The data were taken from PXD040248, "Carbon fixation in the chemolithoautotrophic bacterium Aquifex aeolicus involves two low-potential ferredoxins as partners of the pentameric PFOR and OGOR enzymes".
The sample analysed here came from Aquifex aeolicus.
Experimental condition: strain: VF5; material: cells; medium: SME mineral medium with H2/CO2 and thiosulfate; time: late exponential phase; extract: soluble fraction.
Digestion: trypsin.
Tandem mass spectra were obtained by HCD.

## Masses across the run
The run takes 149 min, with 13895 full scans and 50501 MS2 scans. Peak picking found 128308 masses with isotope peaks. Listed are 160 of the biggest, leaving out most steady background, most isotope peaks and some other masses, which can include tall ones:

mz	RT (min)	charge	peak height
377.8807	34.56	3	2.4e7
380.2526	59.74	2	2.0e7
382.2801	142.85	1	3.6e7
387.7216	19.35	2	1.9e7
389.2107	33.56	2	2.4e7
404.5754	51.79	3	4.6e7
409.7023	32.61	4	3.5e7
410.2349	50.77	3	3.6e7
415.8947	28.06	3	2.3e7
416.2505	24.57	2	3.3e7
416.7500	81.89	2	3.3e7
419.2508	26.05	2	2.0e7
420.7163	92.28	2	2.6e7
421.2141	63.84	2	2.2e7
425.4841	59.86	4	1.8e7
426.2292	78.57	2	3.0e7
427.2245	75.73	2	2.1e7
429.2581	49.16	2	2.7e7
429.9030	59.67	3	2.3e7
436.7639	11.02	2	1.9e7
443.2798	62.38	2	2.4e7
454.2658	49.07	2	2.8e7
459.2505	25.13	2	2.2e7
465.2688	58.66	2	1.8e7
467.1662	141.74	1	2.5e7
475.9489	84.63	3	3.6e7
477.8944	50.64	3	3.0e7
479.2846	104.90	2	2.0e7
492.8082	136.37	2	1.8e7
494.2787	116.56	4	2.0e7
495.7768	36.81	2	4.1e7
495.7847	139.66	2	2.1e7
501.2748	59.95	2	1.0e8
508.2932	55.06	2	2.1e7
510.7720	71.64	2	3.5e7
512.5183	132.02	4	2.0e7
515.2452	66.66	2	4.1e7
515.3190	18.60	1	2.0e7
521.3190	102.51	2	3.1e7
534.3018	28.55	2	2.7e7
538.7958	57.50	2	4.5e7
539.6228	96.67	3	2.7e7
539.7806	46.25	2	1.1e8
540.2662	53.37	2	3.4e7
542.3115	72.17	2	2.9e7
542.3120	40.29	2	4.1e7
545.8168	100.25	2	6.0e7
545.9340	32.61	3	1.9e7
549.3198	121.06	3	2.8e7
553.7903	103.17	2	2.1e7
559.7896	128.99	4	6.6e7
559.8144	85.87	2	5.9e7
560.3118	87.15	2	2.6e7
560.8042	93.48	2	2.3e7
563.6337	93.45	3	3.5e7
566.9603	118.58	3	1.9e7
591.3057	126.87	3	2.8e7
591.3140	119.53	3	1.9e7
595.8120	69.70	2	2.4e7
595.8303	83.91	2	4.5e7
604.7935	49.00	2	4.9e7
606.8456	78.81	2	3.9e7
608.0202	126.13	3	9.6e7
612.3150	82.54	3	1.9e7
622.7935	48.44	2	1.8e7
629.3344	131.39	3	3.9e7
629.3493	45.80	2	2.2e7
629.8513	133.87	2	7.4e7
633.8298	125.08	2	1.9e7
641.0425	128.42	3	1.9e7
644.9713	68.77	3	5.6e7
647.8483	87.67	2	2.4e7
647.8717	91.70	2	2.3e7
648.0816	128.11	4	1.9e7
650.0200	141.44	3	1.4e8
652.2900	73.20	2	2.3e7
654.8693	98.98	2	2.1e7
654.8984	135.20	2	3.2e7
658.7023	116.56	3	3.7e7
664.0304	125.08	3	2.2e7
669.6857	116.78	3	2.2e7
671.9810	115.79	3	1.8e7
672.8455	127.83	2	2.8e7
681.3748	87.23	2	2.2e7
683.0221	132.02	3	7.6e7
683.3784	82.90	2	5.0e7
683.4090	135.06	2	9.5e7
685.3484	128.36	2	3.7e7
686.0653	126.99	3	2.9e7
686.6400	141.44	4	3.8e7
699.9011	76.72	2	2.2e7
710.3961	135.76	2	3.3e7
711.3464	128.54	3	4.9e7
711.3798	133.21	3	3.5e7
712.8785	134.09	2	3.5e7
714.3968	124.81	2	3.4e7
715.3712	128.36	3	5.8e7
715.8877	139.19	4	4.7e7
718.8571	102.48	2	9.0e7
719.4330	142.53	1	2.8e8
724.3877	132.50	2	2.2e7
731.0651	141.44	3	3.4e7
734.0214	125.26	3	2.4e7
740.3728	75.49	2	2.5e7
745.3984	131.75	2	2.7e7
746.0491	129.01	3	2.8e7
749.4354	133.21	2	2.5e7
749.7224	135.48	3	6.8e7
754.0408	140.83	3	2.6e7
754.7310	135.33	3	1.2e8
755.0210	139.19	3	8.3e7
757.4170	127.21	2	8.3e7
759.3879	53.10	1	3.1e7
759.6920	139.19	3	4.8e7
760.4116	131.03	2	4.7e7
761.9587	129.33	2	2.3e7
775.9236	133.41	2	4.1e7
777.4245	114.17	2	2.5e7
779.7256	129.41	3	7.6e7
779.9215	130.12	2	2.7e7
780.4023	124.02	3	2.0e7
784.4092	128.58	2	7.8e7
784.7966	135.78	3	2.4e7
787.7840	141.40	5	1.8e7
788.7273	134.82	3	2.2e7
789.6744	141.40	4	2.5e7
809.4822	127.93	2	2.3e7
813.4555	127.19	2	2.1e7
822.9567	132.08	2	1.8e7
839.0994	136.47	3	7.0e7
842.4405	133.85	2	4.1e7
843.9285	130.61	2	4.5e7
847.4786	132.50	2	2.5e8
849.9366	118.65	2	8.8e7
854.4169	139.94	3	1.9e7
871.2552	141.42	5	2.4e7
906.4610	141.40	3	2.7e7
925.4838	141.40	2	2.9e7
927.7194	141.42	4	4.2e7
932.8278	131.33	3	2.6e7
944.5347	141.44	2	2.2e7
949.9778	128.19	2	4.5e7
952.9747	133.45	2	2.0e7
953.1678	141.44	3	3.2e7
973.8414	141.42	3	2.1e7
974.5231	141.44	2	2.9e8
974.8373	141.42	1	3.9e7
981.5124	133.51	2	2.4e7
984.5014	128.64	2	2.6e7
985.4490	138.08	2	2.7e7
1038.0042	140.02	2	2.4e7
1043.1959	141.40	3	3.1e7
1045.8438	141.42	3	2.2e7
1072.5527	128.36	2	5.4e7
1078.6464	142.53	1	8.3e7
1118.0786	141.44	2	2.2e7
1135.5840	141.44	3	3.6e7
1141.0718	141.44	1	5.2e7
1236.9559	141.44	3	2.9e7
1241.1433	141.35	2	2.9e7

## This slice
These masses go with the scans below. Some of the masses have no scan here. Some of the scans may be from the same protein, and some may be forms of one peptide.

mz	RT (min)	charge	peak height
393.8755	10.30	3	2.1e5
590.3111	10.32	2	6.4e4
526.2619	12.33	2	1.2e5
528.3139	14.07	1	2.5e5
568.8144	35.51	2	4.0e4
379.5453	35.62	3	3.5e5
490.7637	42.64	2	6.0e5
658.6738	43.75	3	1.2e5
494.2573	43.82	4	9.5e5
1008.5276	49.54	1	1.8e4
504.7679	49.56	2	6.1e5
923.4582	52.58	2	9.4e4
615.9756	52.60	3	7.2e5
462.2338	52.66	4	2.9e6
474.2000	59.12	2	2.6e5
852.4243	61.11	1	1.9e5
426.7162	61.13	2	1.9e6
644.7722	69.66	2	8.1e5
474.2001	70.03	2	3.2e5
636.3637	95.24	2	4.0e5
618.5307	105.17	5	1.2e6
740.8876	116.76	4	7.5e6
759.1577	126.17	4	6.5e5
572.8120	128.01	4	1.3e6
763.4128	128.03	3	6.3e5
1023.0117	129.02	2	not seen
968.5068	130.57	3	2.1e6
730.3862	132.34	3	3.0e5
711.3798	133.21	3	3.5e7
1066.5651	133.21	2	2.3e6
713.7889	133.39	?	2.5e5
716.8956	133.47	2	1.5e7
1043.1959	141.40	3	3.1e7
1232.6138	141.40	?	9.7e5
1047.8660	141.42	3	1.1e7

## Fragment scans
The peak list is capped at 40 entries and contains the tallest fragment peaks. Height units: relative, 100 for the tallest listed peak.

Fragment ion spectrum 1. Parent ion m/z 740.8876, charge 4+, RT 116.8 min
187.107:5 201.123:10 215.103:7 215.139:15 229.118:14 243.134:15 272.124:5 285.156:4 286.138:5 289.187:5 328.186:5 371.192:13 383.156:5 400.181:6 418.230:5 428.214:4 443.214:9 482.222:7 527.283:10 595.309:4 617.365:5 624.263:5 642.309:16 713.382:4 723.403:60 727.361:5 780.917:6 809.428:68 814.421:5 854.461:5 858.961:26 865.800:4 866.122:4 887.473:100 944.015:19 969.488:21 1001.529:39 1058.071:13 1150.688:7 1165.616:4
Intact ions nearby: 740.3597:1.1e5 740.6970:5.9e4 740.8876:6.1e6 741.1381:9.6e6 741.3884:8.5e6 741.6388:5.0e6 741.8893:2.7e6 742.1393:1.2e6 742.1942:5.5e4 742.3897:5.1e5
Assignment: unidentified

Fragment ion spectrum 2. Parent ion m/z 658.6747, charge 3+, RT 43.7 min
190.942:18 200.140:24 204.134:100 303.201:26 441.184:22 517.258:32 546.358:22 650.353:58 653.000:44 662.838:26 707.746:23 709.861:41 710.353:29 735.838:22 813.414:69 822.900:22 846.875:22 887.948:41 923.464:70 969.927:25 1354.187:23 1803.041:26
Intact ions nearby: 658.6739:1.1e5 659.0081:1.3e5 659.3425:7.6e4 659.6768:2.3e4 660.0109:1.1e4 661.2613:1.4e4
Assignment: KALENPENHKYPSYVGK
Posterior probability: 0.99
Lower-ranked matches: none
Annotation:
204.134: y2
303.201: y3
650.353: y6
813.414: y7
709.861: y12^2
887.948: y15^2
923.464: y16^2
200.140: b2
517.258: b9^2
662.838: b11^2
822.900: y14-NH3^2
653.000: p-NH3^3

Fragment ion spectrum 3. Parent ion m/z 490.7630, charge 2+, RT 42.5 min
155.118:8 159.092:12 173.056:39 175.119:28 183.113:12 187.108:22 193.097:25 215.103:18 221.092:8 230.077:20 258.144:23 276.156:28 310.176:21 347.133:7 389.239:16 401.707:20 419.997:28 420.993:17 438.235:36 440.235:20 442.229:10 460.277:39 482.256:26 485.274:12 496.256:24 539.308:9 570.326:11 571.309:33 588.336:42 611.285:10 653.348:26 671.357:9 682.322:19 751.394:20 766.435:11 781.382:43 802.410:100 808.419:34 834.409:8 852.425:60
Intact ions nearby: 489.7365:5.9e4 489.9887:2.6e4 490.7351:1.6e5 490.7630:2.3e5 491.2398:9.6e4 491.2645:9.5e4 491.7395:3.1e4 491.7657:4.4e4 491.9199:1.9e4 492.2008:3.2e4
Assignment: KAVADWYK
Posterior probability: 0.99
Lower-ranked matches: none
Annotation:
310.176: y2
496.256: y3
611.285: y4
682.322: y5
781.382: y6
852.425: y7
485.274: b5
671.357: b6
834.409: b7
183.113: b2-NH3
653.348: b6-H2O
482.256: p-NH3^2
159.092: immonium W
Likely interfering peptide: DGGYQALEK, 2+, precursor 490.74. Ions: b2 173.056, b3 230.077, y2 276.156, y3 389.239, y4 460.277, y5 588.336, y6 751.394, y7 808.419

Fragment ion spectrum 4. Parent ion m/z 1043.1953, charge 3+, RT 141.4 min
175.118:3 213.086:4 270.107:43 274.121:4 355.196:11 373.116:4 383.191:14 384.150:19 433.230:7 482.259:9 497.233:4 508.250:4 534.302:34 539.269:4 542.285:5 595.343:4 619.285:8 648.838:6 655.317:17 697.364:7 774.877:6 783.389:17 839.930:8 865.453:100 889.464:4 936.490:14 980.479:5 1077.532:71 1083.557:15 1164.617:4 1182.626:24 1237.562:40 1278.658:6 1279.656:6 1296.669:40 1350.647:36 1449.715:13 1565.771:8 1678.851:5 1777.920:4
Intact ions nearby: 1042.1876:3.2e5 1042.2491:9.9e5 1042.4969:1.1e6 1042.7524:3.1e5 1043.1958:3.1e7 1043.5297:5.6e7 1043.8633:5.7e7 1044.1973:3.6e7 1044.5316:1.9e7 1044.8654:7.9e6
Assignment: EGIAHFPLAFVNPGDIVLC[Carbamidomethyl]PDPAYPVYR
Posterior probability: 0.99
Lower-ranked matches: none
Annotation:
175.118: y1
534.302: y4
697.364: y5
980.479: y8
1077.532: y9
539.269: y9^2
1237.562: y10
619.285: y10^2
1350.647: y11
1449.715: y12
508.250: b5
655.317: b6
865.453: b8
433.230: b8^2
936.490: b9
1083.557: b10
542.285: b10^2
1182.626: b11
1296.669: b12
648.838: b12^2
1565.771: b15
783.389: b15^2
1678.851: b16
839.930: b16^2
1777.920: b17
889.464: b17^2
1164.617: b11-H2O
1278.658: b12-H2O
774.877: b15-NH3^2
213.086: internal PD
270.107: internal PGD
274.121: internal LC[Carbamidomethyl]
373.116: internal C[Carbamidomethyl]PD
383.191: internal PGDI
384.150: internal NPGD
482.259: internal PGDIV
595.343: internal PGDIVL
1279.656: b12-H2O+i

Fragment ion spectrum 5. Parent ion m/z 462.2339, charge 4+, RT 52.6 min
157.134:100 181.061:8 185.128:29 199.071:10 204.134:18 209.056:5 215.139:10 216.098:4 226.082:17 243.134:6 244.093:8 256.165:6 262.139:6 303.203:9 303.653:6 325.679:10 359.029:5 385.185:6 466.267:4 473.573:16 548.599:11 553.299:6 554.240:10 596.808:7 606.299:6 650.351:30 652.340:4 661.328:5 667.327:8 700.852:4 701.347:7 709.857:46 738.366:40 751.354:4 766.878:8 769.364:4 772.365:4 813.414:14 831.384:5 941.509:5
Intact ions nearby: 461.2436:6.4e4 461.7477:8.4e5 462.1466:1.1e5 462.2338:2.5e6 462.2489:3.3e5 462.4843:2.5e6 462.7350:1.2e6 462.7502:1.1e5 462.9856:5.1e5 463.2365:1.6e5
Compared with scan 2, this peptide measures about 128.10 Da lighter. Recurring here: scan 2's y2, y3, y6, y7 and y12^2.
Assignment: ALENPENHKYPSYVGK
Posterior probability: 0.99
Lower-ranked matches: none
Annotation:
204.134: y2
303.203: y3
466.267: y4
553.299: y5
650.351: y6
325.679: y6^2
813.414: y7
941.509: y8
596.808: y10^2
661.328: y11^2
709.857: y12^2
473.573: y12^3
766.878: y13^2
185.128: b2
772.365: b13^2
700.852: y12-H2O^2
701.347: y12-NH3^2
157.134: a2
215.139: internal LE-CO
216.098: internal EN-CO
226.082: internal EN-H2O
243.134: internal LE
244.093: internal EN
606.299: internal PENHK
769.364: internal PENHKY

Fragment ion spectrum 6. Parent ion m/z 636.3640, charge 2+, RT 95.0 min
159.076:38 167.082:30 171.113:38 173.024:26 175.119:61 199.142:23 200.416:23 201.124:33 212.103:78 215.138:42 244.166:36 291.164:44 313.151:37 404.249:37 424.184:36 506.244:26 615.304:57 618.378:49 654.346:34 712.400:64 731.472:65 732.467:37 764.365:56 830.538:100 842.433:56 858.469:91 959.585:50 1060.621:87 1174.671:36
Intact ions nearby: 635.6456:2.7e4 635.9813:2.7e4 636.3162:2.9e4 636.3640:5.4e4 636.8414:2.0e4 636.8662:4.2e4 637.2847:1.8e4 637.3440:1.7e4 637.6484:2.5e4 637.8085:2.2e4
Assignment: PNTEVITLIGSK
Posterior probability: 0.99
Lower-ranked matches: none
Annotation:
291.164: y3
404.249: y4
618.378: y6
731.472: y7
830.538: y8
959.585: y9
1060.621: y10
1174.671: y11
212.103: b2
313.151: b3
654.346: b6
424.184: b4-H2O
171.113: internal IG
215.138: internal IT

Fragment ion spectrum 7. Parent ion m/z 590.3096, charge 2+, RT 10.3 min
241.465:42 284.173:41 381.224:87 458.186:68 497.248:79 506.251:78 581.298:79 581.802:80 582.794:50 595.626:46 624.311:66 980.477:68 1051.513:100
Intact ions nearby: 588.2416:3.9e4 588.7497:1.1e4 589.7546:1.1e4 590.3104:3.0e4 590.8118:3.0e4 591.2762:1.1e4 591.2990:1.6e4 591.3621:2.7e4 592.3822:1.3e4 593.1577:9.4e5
Assignment: KALENPENHK
Posterior probability: 0.90
Lower-ranked matches: none
Annotation:
284.173: y2
624.311: y5
980.477: y8
1051.513: y9
581.298: p-H2O^2
581.802: p-NH3^2

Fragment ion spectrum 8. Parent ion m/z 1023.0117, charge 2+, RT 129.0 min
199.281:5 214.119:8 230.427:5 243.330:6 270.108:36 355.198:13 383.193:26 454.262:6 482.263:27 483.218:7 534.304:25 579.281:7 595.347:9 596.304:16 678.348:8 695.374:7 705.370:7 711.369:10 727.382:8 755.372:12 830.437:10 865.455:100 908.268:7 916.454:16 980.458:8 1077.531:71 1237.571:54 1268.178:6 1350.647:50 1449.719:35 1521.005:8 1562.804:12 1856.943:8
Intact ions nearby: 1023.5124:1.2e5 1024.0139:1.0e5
Against scan 4, this peptide measures about 1082.56 Da lighter. Shared peaks include scan 4's y4, y9, y10, y11 and y12. Moved by the same mass: scan 4's b12 to 214.119 (b2 here), b15 to 483.218 (b5 here), b16 to 596.304 (b6 here), b17 to 695.374 (b7 here).
Assignment: VNPGDIVLC[Carbamidomethyl]PDPAYPVYR
Posterior probability: 0.90
Lower-ranked matches: none
Annotation:
534.304: y4
865.455: y7
1077.531: y9
1237.571: y10
1350.647: y11
1449.719: y12
1562.804: y13
916.454: y16^2
214.119: b2
483.218: b5
596.304: b6
695.374: b7
579.281: b6-NH3
678.348: b7-NH3
270.108: internal PGD
383.193: internal PGDI
482.263: internal PGDIV
595.347: internal PGDIVL

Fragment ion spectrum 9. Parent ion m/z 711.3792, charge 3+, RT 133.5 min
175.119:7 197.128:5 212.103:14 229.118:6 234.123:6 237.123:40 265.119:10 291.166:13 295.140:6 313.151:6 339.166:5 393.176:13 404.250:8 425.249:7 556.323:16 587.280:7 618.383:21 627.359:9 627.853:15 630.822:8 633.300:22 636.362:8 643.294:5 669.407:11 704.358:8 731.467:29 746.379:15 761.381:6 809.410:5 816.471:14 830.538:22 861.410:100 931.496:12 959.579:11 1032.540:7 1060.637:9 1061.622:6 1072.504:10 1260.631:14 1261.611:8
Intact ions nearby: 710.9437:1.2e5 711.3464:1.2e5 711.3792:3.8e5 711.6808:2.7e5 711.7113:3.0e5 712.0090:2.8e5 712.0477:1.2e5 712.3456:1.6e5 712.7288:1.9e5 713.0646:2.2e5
Against scan 6, this peptide measures about 860.40 Da heavier. Recurring here: that scan's y3, y4, y6, y7, y8, y9 and y10. Shifted by that mass: scan 6's b2 to 1072.504 (b9 here).
Assignment: RFDVDLDPNTEVITLIGSK
Posterior probability: 0.99
Lower-ranked matches: none
Annotation:
291.166: y3
404.250: y4
618.383: y6
731.467: y7
830.538: y8
959.579: y9
1060.637: y10
636.362: y12^2
633.300: b5
746.379: b6
861.410: b7
1072.504: b9
587.280: b10^2
627.359: y12-H2O^2
627.853: y12-NH3^2
643.294: b11-NH3^2
212.103: internal PN
229.118: internal DL
295.140: internal PNT-H2O
313.151: internal PNT

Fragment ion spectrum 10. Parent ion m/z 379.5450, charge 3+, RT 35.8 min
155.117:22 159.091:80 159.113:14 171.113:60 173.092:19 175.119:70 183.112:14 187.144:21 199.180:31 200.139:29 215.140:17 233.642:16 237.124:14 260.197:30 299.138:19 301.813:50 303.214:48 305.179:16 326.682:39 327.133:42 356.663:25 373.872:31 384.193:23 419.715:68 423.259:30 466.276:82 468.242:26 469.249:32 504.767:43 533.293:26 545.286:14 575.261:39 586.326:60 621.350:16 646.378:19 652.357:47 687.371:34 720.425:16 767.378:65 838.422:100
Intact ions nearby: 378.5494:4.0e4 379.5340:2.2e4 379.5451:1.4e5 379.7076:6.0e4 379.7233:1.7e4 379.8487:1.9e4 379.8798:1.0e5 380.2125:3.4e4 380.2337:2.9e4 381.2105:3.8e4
Against scan 3, this peptide measures about 156.10 Da heavier. Shifted by that mass: scan 3's y2 to 466.276 (y3 here), y3 to 652.357 (y4 here), y4 to 767.378 (y5 here), y5 to 838.422 (y6 here).
Assignment: KAVADWYKR
Posterior probability: 0.99
Lower-ranked matches: none
Annotation:
175.119: y1
303.214: y2
466.276: y3
233.642: y3^2
652.357: y4
326.682: y4^2
767.378: y5
384.193: y5^2
838.422: y6
419.715: y6^2
469.249: y7^2
504.767: y8^2
200.139: b2
183.112: b2-NH3
468.242: b5-NH3
373.872: p-NH3^3
171.113: internal AV
159.091: immonium W

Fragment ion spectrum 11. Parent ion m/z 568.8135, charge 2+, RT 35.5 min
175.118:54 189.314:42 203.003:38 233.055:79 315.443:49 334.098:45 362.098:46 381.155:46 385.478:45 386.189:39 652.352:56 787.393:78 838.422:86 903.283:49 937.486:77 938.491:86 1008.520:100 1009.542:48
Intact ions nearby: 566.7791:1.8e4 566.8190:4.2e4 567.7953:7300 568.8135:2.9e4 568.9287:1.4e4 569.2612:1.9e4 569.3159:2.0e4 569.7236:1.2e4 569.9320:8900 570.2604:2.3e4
Same neutral mass as scan 10, in a different charge state and at about the same time. Recurring here: that scan's y1, y4 and y6.
Assignment: KAVADWYKR
Posterior probability: 0.99
Lower-ranked matches: none
Annotation:
175.118: y1
652.352: y4
838.422: y6
937.486: y7
1008.520: y8
938.491: y7+i

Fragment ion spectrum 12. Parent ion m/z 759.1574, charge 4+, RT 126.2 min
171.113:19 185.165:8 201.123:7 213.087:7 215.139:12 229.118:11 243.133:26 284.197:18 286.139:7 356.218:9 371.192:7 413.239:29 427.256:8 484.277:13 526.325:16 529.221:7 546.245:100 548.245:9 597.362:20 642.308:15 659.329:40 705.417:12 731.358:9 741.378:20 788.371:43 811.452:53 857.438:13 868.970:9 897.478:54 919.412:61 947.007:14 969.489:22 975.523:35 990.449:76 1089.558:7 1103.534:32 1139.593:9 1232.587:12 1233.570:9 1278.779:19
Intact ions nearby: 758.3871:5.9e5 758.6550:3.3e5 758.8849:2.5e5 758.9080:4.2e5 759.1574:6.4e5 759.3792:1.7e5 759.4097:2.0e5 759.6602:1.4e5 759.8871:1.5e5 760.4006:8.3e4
Assignment: IEQGVDVIDLGVGDPDMPTPKPIVEAAKK isolated at M+2
Posterior probability: 0.90
Lower-ranked matches: none
Annotation:
1278.779: y12
705.417: y13^2
811.452: y15^2
868.970: y16^2
897.478: y17^2
947.007: y18^2
975.523: y19^2
243.133: b2
371.192: b3
642.308: b6
741.378: b7
969.489: b9
1139.593: b11
215.139: a2
286.139: internal DLG
413.239: internal IVEA
427.256: internal VDVI

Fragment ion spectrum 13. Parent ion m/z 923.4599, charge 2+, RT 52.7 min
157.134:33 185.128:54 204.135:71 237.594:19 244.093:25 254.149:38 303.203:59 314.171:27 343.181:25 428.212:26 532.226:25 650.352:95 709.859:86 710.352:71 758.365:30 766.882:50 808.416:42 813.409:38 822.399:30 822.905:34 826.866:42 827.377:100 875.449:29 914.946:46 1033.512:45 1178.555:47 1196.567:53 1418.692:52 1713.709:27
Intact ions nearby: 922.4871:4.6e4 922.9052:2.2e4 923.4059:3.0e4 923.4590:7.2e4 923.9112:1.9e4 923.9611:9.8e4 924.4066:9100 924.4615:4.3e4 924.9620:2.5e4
The same neutral mass as scan 5, at another charge and at about the same time. Shared peaks include that scan's b2, y2, y3, y6, y7, y12^2 and y13^2.
Assignment: ALENPENHKYPSYVGK
Posterior probability: 0.90
Lower-ranked matches: none
Annotation:
204.135: y2
303.203: y3
650.352: y6
813.409: y7
1418.692: y12
709.859: y12^2
766.882: y13^2
185.128: b2
314.171: b3
428.212: b4
1033.512: b9
1196.567: b10
758.365: y13-NH3^2
822.399: y14-H2O^2
1178.555: b10-H2O
157.134: a2
914.946: p-NH3^2
244.093: internal EN
822.905: y14-H2O^2+i

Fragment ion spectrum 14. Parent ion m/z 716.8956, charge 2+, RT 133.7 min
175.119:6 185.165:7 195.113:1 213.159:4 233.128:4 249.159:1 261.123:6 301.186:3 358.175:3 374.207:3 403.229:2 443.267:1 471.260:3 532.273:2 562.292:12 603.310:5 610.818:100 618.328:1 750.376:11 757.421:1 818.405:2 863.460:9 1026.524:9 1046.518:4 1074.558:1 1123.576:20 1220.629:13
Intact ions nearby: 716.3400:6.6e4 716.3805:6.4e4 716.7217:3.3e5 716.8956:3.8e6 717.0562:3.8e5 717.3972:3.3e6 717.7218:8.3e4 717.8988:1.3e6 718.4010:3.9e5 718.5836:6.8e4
Assignment: VLPPYLFAELDR
Posterior probability: 0.99
Lower-ranked matches: none
Annotation:
175.119: y1
403.229: y3
532.273: y4
603.310: y5
750.376: y6
863.460: y7
1026.524: y8
1123.576: y9
562.292: y9^2
1220.629: y10
610.818: y10^2
213.159: b2
185.165: a2
195.113: internal PP
233.128: internal PY-CO
261.123: internal PY
358.175: internal PPY
374.207: internal PYL
471.260: internal LPPY
618.328: internal PPYLF

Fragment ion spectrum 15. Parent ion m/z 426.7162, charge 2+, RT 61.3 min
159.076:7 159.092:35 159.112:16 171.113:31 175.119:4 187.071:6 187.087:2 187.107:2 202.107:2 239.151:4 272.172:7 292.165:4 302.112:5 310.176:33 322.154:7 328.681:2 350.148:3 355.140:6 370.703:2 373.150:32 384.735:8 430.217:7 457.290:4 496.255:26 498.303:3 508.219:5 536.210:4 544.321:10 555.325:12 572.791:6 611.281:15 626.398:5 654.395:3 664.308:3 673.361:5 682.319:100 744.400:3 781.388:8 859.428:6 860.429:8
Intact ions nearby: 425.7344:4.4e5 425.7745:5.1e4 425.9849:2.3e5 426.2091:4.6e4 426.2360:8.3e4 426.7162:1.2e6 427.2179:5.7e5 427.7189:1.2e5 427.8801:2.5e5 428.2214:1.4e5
Compared with scan 3, this peptide measures about 128.09 Da lighter. Shared peaks include that scan's y2, y3, y4, y5 and y6.
Assignment: AVADWYK
Posterior probability: 0.99
Lower-ranked matches: none
Annotation:
310.176: y2
496.255: y3
611.281: y4
682.319: y5
781.388: y6
171.113: b2
292.165: y2-H2O
664.308: y5-H2O
159.076: internal AD-CO
187.071: internal AD
302.112: internal DW
322.154: internal WY-CO
350.148: internal WY
373.150: internal ADW
536.210: internal ADWY
159.092: immonium W
Likely interfering peptide: VRIEGVSVDAESGKPR, 4+, precursor 425.48. Ions: y1 175.119, y2 272.172, y4 457.290, b4 498.303, y5 544.321, b5 555.325, b6 654.395, y6 673.361, y7 744.400, y8 859.428

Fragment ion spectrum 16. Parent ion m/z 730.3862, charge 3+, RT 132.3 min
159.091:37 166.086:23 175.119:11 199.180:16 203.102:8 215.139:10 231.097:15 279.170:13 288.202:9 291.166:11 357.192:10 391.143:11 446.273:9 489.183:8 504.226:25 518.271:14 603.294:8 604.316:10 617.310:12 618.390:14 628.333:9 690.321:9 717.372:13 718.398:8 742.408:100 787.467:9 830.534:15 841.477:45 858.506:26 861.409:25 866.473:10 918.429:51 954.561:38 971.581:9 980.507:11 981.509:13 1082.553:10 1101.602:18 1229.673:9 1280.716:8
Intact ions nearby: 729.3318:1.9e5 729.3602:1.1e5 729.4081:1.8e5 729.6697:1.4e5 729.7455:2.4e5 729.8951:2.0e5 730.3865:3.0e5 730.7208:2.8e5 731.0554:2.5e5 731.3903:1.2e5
Assignment: RFDVD[Carbamidomethyl]LDPNTEVITLIGSK
Posterior probability: 0.35
Lower-ranked matches: none
Annotation:
291.166: y3
830.534: y8
518.271: b4
690.321: b5
918.429: b7

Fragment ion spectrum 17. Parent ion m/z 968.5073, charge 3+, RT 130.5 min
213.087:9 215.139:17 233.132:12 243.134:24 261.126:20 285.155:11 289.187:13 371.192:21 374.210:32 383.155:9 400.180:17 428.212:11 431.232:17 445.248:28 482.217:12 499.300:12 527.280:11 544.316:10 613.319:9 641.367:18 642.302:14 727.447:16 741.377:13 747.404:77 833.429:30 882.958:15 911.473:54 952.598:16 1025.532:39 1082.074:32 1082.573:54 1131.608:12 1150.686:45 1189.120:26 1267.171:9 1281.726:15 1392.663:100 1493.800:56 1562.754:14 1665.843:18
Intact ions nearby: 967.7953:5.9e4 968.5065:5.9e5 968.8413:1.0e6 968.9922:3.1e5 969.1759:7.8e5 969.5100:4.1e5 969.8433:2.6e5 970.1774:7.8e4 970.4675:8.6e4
Assignment: IEQGVDVIDLGVGDPDMPTPKPIVEAAK
Posterior probability: 0.99
Lower-ranked matches: none
Annotation:
289.187: y3
1150.686: y11
1281.726: y12
641.367: y12^2
1493.800: y14
747.404: y14^2
1665.843: y16
833.429: y16^2
882.958: y17^2
911.473: y18^2
1025.532: y20^2
1082.074: y21^2
1131.608: y22^2
1189.120: y23^2
1267.171: y25^2
243.134: b2
371.192: b3
428.212: b4
527.280: b5
642.302: b6
741.377: b7
1082.573: b10
215.139: a2
213.087: internal DP
285.155: internal QGV
400.180: internal QGVD

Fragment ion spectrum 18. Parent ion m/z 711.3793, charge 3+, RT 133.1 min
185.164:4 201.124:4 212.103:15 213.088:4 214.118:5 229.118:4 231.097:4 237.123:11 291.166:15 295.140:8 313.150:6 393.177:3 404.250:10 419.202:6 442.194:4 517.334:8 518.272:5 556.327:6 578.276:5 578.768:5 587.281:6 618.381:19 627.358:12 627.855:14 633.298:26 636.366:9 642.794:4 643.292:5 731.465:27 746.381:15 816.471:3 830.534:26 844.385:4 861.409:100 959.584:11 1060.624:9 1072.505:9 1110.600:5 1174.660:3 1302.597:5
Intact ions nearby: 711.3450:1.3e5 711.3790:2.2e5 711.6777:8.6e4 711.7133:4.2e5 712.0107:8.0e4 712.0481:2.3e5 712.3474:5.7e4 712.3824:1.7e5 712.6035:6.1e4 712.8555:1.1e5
Same precursor as scan 9 and at about the same time. The peaks in common include scan 9's y3, y4, y6, y7, y8, y9, y10 and y12^2.
Assignment: RFDVDLDPNTEVITLIGSK
Posterior probability: 0.99
Lower-ranked matches: none
Annotation:
291.166: y3
404.250: y4
517.334: y5
618.381: y6
731.465: y7
830.534: y8
959.584: y9
1060.624: y10
1174.660: y11
636.366: y12^2
419.202: b3
518.272: b4
633.298: b5
746.381: b6
861.409: b7
1072.505: b9
587.281: b10^2
1302.597: b11
627.358: y12-H2O^2
627.855: y12-NH3^2
844.385: b7-NH3
578.276: b10-H2O^2
578.768: b10-NH3^2
642.794: b11-H2O^2
643.292: b11-NH3^2
201.124: internal DL-CO
212.103: internal PN
213.088: internal DP
229.118: internal DL
231.097: internal TE
295.140: internal PNT-H2O
313.150: internal PNT
442.194: internal PNTE

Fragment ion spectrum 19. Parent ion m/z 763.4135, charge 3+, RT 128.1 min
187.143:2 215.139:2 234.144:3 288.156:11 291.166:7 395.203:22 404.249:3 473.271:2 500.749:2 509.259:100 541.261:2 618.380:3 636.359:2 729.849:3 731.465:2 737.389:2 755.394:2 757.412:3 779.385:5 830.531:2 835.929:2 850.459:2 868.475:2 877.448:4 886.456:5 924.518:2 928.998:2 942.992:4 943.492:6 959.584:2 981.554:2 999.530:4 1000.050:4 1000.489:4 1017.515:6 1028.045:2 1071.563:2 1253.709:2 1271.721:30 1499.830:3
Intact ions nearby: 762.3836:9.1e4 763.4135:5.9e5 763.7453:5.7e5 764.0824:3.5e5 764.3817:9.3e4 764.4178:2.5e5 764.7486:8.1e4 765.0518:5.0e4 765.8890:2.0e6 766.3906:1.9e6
Compared with scan 18, the neutral mass is about 156.10 Da heavier. Recurring here: that scan's y3, y4, y6, y7, y8, y9 and y12^2. Shifted by that mass: that scan's b7 to 1017.515 (b8 here).
Assignment: RRFDVDLDPNTEVITLIGSK
Posterior probability: 0.99
Lower-ranked matches: none
Annotation:
234.144: y2
291.166: y3
404.249: y4
618.380: y6
731.465: y7
830.531: y8
959.584: y9
1271.721: y12
636.359: y12^2
1499.830: y14
288.156: b4^2
395.203: b6^2
1017.515: b8
509.259: b8^2
729.849: b12^2
779.385: b13^2
835.929: b14^2
886.456: b15^2
942.992: b16^2
999.530: b17^2
1028.045: b18^2
1071.563: b19^2
1253.709: y12-H2O
1000.489: b8-NH3
500.749: b8-NH3^2
877.448: b15-H2O^2
757.412: p-H2O^3
187.143: internal IT-CO
215.139: internal IT
541.261: internal PNTEV
943.492: b16^2+i

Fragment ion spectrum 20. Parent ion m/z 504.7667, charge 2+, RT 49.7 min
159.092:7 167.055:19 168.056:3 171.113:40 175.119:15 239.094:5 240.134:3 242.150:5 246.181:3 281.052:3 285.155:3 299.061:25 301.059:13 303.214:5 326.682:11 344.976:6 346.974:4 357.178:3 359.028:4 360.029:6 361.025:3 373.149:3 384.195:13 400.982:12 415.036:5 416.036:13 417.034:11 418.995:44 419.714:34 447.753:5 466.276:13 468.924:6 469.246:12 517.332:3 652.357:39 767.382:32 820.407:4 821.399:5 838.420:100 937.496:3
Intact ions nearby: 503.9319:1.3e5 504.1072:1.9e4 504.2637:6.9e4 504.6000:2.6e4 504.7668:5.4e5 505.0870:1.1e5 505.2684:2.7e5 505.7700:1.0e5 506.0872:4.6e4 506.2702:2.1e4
Against scan 11, this peptide measures about 128.09 Da lighter. Recurring here: scan 11's y1, y4, y6 and y7.
Assignment: AVADWYKR
Posterior probability: 0.99
Lower-ranked matches: none
Annotation:
175.119: y1
303.214: y2
466.276: y3
652.357: y4
326.682: y4^2
767.382: y5
384.195: y5^2
838.420: y6
419.714: y6^2
937.496: y7
469.246: y7^2
171.113: b2
242.150: b3
357.178: b4
820.407: y6-H2O
821.399: y6-NH3
373.149: internal ADW
159.092: immonium W

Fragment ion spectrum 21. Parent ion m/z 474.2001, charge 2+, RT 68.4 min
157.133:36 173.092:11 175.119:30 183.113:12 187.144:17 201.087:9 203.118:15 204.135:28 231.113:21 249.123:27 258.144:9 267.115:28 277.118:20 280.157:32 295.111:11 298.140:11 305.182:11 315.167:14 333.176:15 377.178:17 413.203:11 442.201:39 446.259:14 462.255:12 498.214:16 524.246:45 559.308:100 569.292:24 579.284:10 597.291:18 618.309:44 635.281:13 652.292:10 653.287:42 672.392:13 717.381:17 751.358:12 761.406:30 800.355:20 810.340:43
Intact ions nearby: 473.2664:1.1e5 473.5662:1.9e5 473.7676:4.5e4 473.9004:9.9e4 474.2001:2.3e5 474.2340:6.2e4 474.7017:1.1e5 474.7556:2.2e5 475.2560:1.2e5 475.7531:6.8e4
Assignment: M[Oxidation]FEFSDR
Posterior probability: 0.99
Lower-ranked matches: none
Annotation:
175.119: y1
377.178: y3
524.246: y4
653.287: y5
800.355: y6
295.111: b2
635.281: y5-H2O
231.113: b2-CH4SO
267.115: a2
442.201: p-CH4SO^2

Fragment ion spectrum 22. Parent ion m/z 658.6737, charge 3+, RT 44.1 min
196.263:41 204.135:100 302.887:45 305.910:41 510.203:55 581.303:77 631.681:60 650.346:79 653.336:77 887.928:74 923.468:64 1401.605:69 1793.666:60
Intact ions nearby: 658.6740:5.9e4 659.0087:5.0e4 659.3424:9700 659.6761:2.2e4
The same precursor as scan 2 and at about the same time. Recurring here: that scan's y2, y6, y15^2 and y16^2.
Assignment: KALENPENHKYPSYVGK
Posterior probability: 0.90
Lower-ranked matches: none
Annotation:
204.135: y2
650.346: y6
887.928: y15^2
923.468: y16^2
581.303: b10^2

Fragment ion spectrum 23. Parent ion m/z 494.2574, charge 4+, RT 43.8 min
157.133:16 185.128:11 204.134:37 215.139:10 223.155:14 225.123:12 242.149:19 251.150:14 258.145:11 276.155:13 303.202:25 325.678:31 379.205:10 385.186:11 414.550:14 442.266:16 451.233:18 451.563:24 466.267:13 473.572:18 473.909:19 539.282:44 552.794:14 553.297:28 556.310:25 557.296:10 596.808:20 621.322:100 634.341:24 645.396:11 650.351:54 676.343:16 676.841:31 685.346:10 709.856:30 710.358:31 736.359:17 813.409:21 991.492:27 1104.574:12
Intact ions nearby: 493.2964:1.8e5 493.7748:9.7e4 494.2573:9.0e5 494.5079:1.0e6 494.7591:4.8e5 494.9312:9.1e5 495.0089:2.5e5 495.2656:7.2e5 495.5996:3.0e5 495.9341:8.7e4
The same neutral mass as scan 2, at another charge and at about the same time. The peaks in common include scan 2's y2, y3, y6, y7 and y12^2.
Assignment: KALENPENHKYPSYVGK
Posterior probability: 0.99
Lower-ranked matches: none
Annotation:
204.134: y2
303.202: y3
466.267: y4
553.297: y5
650.351: y6
325.678: y6^2
813.409: y7
596.808: y10^2
709.856: y12^2
473.572: y12^3
442.266: b4
556.310: b5
225.123: y4-NH3^2
539.282: b5-NH3
157.133: internal AL-CO
185.128: internal AL
473.909: y12^3+i
710.358: y12^2+i
Likely interfering peptide: IQHIDELTKEEK, 3+, precursor 494.93. Ions: b2 242.149, y2 276.155, y5 634.341, b6 736.359, y8 991.492, y9 1104.574

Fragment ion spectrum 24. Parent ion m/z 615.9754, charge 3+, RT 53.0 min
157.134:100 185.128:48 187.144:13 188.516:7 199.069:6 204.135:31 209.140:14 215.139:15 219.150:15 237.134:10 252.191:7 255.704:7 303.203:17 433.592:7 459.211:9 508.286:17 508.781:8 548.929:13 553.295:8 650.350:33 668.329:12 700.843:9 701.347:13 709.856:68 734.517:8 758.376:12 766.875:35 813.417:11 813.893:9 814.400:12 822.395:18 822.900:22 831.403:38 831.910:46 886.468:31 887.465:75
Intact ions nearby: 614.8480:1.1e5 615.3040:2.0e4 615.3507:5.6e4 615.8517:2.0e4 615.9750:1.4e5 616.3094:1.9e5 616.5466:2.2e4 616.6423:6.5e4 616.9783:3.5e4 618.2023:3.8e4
The same neutral mass as scan 13, in a different charge state and at about the same time. The peaks in common include scan 13's b2, y2, y3, y6, y7, y12^2 and y13^2.
Assignment: ALENPENHKYPSYVGK
Posterior probability: 0.99
Lower-ranked matches: none
Annotation:
204.135: y2
303.203: y3
553.295: y5
650.350: y6
813.417: y7
709.856: y12^2
766.875: y13^2
831.403: y14^2
185.128: b2
700.843: y12-H2O^2
701.347: y12-NH3^2
758.376: y13-NH3^2
822.395: y14-H2O^2
822.900: y14-NH3^2
157.134: a2
831.910: y14^2+i

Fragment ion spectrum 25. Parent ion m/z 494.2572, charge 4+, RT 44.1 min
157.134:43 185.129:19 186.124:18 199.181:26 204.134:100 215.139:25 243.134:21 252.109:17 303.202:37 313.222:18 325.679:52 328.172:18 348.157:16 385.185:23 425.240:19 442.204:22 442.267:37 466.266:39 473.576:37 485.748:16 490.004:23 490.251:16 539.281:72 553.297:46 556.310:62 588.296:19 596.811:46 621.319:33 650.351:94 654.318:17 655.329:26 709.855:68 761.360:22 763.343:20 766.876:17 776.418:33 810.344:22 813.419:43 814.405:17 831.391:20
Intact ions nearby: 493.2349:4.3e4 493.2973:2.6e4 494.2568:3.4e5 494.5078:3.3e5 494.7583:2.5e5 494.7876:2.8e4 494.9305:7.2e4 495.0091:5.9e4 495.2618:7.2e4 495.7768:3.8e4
The same precursor as scan 23 and at about the same time. Recurring here: that scan's y4, y5, y6, y6^2, y7, y10^2, y12^2 and y12^3.
Assignment: KALENPENHKYPSYVGK
Posterior probability: 0.99
Lower-ranked matches: none
Annotation:
204.134: y2
303.202: y3
466.266: y4
553.297: y5
650.351: y6
325.679: y6^2
813.419: y7
596.811: y10^2
709.855: y12^2
473.576: y12^3
766.876: y13^2
831.391: y14^2
313.222: b3
442.267: b4
556.310: b5
186.124: y2-H2O
588.296: y10-NH3^2
425.240: b4-NH3
539.281: b5-NH3
654.318: b11-NH3^2
490.004: p-NH3^4
157.134: internal AL-CO
185.129: internal AL
215.139: internal LE-CO
243.134: internal LE
252.109: internal NH
348.157: internal YPS
490.251: p-NH3^4+i

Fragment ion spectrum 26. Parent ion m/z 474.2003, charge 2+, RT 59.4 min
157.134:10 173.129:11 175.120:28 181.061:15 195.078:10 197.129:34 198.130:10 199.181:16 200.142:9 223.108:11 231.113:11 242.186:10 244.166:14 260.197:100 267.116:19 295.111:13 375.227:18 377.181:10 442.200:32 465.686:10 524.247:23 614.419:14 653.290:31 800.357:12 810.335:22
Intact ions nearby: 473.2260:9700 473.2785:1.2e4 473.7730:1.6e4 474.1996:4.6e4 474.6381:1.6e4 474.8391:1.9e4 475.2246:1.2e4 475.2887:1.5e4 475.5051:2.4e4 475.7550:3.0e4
Same precursor as scan 21, but 9 min earlier. Recurring here: scan 21's b2, y1, y3, y4, y5 and y6.
Assignment: M[Oxidation]FEFSDR
Posterior probability: 0.99
Lower-ranked matches: none
Annotation:
175.120: y1
377.181: y3
524.247: y4
653.290: y5
800.357: y6
295.111: b2
231.113: b2-CH4SO
267.116: a2
442.200: p-CH4SO^2
465.686: p-NH3^2

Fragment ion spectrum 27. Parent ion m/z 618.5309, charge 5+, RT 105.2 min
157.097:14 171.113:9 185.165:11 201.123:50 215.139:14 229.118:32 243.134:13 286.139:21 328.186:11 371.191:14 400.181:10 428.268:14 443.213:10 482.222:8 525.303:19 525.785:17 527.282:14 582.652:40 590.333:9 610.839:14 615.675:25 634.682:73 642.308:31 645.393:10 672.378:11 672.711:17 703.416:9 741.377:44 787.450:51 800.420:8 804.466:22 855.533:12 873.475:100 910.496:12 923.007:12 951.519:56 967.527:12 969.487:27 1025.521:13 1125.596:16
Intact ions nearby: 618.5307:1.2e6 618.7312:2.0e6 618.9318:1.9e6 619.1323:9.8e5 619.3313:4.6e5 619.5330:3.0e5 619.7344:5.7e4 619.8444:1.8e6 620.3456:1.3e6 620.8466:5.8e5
Assignment: unassigned

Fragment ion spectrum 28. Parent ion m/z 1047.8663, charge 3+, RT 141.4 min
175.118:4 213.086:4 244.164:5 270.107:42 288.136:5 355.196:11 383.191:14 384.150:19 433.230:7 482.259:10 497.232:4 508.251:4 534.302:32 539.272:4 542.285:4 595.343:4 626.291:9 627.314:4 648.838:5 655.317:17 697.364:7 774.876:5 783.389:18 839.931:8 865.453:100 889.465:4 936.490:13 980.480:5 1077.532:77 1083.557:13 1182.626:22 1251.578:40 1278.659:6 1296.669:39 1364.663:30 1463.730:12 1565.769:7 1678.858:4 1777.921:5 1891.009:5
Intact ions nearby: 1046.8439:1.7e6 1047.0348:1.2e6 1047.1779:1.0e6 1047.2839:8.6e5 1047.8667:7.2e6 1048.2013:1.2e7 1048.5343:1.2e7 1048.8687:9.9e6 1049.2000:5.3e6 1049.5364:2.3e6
Against scan 4, the neutral mass is about 14.01 Da heavier. Shared peaks include scan 4's b17, b17^2, y1, y4, y5, y8, y9 and y9^2. Shifted by that mass, divided by the ion's charge: scan 4's y10 to 1251.578, y10^2 to 626.291, y11 to 1364.663, y12 to 1463.730.
Assignment: EGIAHFPLAFVNPGDIVLC[Propionamide]PDPAYPVYR
Posterior probability: 0.90
Lower-ranked matches: none
Annotation:
175.118: y1
534.302: y4
697.364: y5
980.480: y8
1077.532: y9
539.272: y9^2
1251.578: y10
626.291: y10^2
1364.663: y11
1463.730: y12
508.251: b5
655.317: b6
865.453: b8
433.230: b8^2
936.490: b9
1083.557: b10
542.285: b10^2
1182.626: b11
1296.669: b12
648.838: b12^2
1565.769: b15
783.389: b15^2
1678.858: b16
839.931: b16^2
1777.921: b17
889.465: b17^2
1891.009: b18
1278.659: b12-H2O
774.876: b15-NH3^2
213.086: internal PD
270.107: internal PGD
288.136: internal LC[Propionamide]
383.191: internal PGDI
384.150: internal NPGD
482.259: internal PGDIV
595.343: internal PGDIVL

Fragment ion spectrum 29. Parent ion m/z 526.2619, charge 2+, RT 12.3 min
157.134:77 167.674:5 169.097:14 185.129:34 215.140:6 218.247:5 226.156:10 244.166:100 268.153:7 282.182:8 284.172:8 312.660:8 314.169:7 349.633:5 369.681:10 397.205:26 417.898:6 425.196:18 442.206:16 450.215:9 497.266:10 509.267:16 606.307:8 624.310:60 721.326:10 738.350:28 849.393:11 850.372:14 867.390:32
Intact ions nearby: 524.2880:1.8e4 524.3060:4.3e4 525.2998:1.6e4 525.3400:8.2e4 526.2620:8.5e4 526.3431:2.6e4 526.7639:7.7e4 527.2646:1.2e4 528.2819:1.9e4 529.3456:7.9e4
Against scan 24, this peptide measures about 794.40 Da lighter. Shared peaks include that scan's b2. Shifted by that mass, divided by the ion's charge: that scan's y12^2 to 312.660 (y5^2 here), y13^2 to 369.681 (y6^2 here).
Assignment: ALENPENHK
Posterior probability: 0.99
Lower-ranked matches: none
Annotation:
284.172: y2
624.310: y5
312.660: y5^2
738.350: y6
369.681: y6^2
867.390: y7
185.129: b2
314.169: b3
606.307: y5-H2O
721.326: y6-NH3
849.393: y7-H2O
850.372: y7-NH3
425.196: y7-H2O^2
157.134: a2

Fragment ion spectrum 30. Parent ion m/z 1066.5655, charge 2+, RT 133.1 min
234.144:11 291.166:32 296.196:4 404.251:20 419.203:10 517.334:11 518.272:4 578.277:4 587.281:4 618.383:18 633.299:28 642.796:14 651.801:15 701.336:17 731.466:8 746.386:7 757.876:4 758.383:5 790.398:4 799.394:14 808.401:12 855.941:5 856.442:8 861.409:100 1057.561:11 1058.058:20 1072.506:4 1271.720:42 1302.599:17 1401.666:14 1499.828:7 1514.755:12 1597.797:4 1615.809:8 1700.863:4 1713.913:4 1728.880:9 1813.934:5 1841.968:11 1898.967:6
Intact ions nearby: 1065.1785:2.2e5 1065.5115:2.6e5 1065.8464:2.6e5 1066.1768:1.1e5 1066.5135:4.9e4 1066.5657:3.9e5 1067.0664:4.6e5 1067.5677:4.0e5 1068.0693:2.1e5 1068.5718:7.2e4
The same neutral mass as scan 18, in a different charge state and at about the same time. Shared peaks include that scan's b9, b10^2, b11, y3, y4, y5, y6 and y7.
Assignment: RFDVDLDPNTEVITLIGSK
Posterior probability: 0.99
Lower-ranked matches: none
Annotation:
234.144: y2
291.166: y3
404.251: y4
517.334: y5
618.383: y6
731.466: y7
1271.720: y12
1499.828: y14
1713.913: y16
419.203: b3
518.272: b4
633.299: b5
746.386: b6
861.409: b7
1072.506: b9
587.281: b10^2
1302.599: b11
651.801: b11^2
1401.666: b12
701.336: b12^2
1514.755: b13
757.876: b13^2
1615.809: b14
808.401: b14^2
1728.880: b15
1841.968: b16
578.277: b10-H2O^2
642.796: b11-H2O^2
1597.797: b14-H2O
799.394: b14-H2O^2
855.941: b15-H2O^2
1057.561: p-H2O^2
1058.058: p-NH3^2
758.383: b13^2+i
856.442: b15-H2O^2+i

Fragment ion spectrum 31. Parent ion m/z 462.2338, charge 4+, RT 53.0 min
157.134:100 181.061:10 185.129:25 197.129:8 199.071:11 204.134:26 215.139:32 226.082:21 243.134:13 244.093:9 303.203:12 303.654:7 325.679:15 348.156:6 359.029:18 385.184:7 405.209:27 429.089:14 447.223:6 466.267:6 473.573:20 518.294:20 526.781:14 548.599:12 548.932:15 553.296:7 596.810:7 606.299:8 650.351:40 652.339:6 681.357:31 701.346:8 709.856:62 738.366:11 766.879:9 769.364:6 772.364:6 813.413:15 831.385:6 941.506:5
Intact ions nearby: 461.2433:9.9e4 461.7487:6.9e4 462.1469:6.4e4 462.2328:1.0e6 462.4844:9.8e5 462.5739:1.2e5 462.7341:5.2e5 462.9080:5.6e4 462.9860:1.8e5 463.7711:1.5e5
Same precursor as scan 5 and at about the same time. Shared peaks include scan 5's y6, y6^2, y7, y8, y10^2, y12^2, y12^3 and y13^2.
Assignment: ALENPENHKYPSYVGK
Posterior probability: 0.99
Lower-ranked matches: none
Annotation:
204.134: y2
303.203: y3
466.267: y4
553.296: y5
650.351: y6
325.679: y6^2
813.413: y7
941.506: y8
596.810: y10^2
709.856: y12^2
473.573: y12^3
766.879: y13^2
185.129: b2
772.364: b13^2
701.346: y12-NH3^2
157.134: a2
215.139: internal LE-CO
226.082: internal EN-H2O
243.134: internal LE
244.093: internal EN
348.156: internal YPS
447.223: internal PSYV
606.299: internal PENHK
769.364: internal PENHKY

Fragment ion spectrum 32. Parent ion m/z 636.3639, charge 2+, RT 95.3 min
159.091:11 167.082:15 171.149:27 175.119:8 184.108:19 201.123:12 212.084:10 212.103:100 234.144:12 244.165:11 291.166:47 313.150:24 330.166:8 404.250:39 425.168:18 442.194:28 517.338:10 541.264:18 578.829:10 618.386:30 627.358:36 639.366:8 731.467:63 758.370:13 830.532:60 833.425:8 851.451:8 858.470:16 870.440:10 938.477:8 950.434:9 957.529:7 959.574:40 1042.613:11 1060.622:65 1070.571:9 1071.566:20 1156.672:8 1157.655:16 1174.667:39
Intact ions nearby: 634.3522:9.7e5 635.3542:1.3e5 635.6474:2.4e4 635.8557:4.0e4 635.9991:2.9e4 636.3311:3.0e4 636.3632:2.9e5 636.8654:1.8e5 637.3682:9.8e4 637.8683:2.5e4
Same precursor as scan 6 and at about the same time. Shared peaks include that scan's y3, y4, y6, y7, y8, y9, y10 and y11.
Assignment: PNTEVITLIGSK
Posterior probability: 0.99
Lower-ranked matches: none
Annotation:
234.144: y2
291.166: y3
404.250: y4
517.338: y5
618.386: y6
731.467: y7
830.532: y8
959.574: y9
1060.622: y10
1174.667: y11
212.103: b2
313.150: b3
442.194: b4
541.264: b5
1042.613: y10-H2O
578.829: y11-H2O^2
425.168: b4-NH3
851.451: b8-NH3
184.108: a2
627.358: p-H2O^2
330.166: internal TEV

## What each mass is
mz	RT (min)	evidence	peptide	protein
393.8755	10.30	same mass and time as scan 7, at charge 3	KALENPENHK	dapL
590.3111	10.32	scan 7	KALENPENHK	dapL
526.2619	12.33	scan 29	ALENPENHK	dapL
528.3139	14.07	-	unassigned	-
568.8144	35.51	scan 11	KAVADWYKR	dapL
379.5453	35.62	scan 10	KAVADWYKR	dapL
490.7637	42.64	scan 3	KAVADWYK	dapL
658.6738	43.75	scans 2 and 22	KALENPENHKYPSYVGK	dapL
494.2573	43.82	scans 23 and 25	KALENPENHKYPSYVGK	dapL
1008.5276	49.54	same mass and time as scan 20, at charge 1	AVADWYKR	dapL
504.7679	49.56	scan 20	AVADWYKR	dapL
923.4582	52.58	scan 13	ALENPENHKYPSYVGK	dapL
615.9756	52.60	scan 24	ALENPENHKYPSYVGK	dapL
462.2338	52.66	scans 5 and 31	ALENPENHKYPSYVGK	dapL
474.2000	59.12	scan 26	M[Oxidation]FEFSDR	dapL
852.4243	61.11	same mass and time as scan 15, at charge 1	AVADWYK	dapL
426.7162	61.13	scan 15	AVADWYK	dapL
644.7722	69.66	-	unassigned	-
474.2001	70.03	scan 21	M[Oxidation]FEFSDR	dapL
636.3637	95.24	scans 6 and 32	PNTEVITLIGSK	dapL
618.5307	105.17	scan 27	unassigned	-
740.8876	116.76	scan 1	unassigned	-
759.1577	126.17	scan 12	IEQGVDVIDLGVGDPDMPTPKPIVEAAKK isolated at M+2	dapL
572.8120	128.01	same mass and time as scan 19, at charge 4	RRFDVDLDPNTEVITLIGSK	dapL
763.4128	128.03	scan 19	RRFDVDLDPNTEVITLIGSK	dapL
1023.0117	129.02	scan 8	VNPGDIVLC[Carbamidomethyl]PDPAYPVYR	dapL
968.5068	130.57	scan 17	IEQGVDVIDLGVGDPDMPTPKPIVEAAK	dapL
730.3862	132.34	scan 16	RFDVD[Carbamidomethyl]LDPNTEVITLIGSK (only a guess)	dapL, if the peptide is right
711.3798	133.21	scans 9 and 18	RFDVDLDPNTEVITLIGSK	dapL
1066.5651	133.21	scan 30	RFDVDLDPNTEVITLIGSK	dapL
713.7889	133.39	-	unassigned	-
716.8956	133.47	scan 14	VLPPYLFAELDR	dapL
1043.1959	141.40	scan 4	EGIAHFPLAFVNPGDIVLC[Carbamidomethyl]PDPAYPVYR	dapL
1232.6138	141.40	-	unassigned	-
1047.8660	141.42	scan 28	EGIAHFPLAFVNPGDIVLC[Propionamide]PDPAYPVYR	dapL

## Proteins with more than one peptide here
- Scans 2, 3, 4, 5, 6, 7, 8, 9, 10, 11, 12, 13, 14, 15, 17, 18, 19, 20, 21, 22, 23, 24, 25, 26, 28, 29, 30, 31 and 32: 17 peptides of LL-diaminopimelate aminotransferase (dapL, O66630). These scans cover residues 1-7, 10-21, 27-71 and 76-131 of its 387 residues. Scan 16 may belong here too.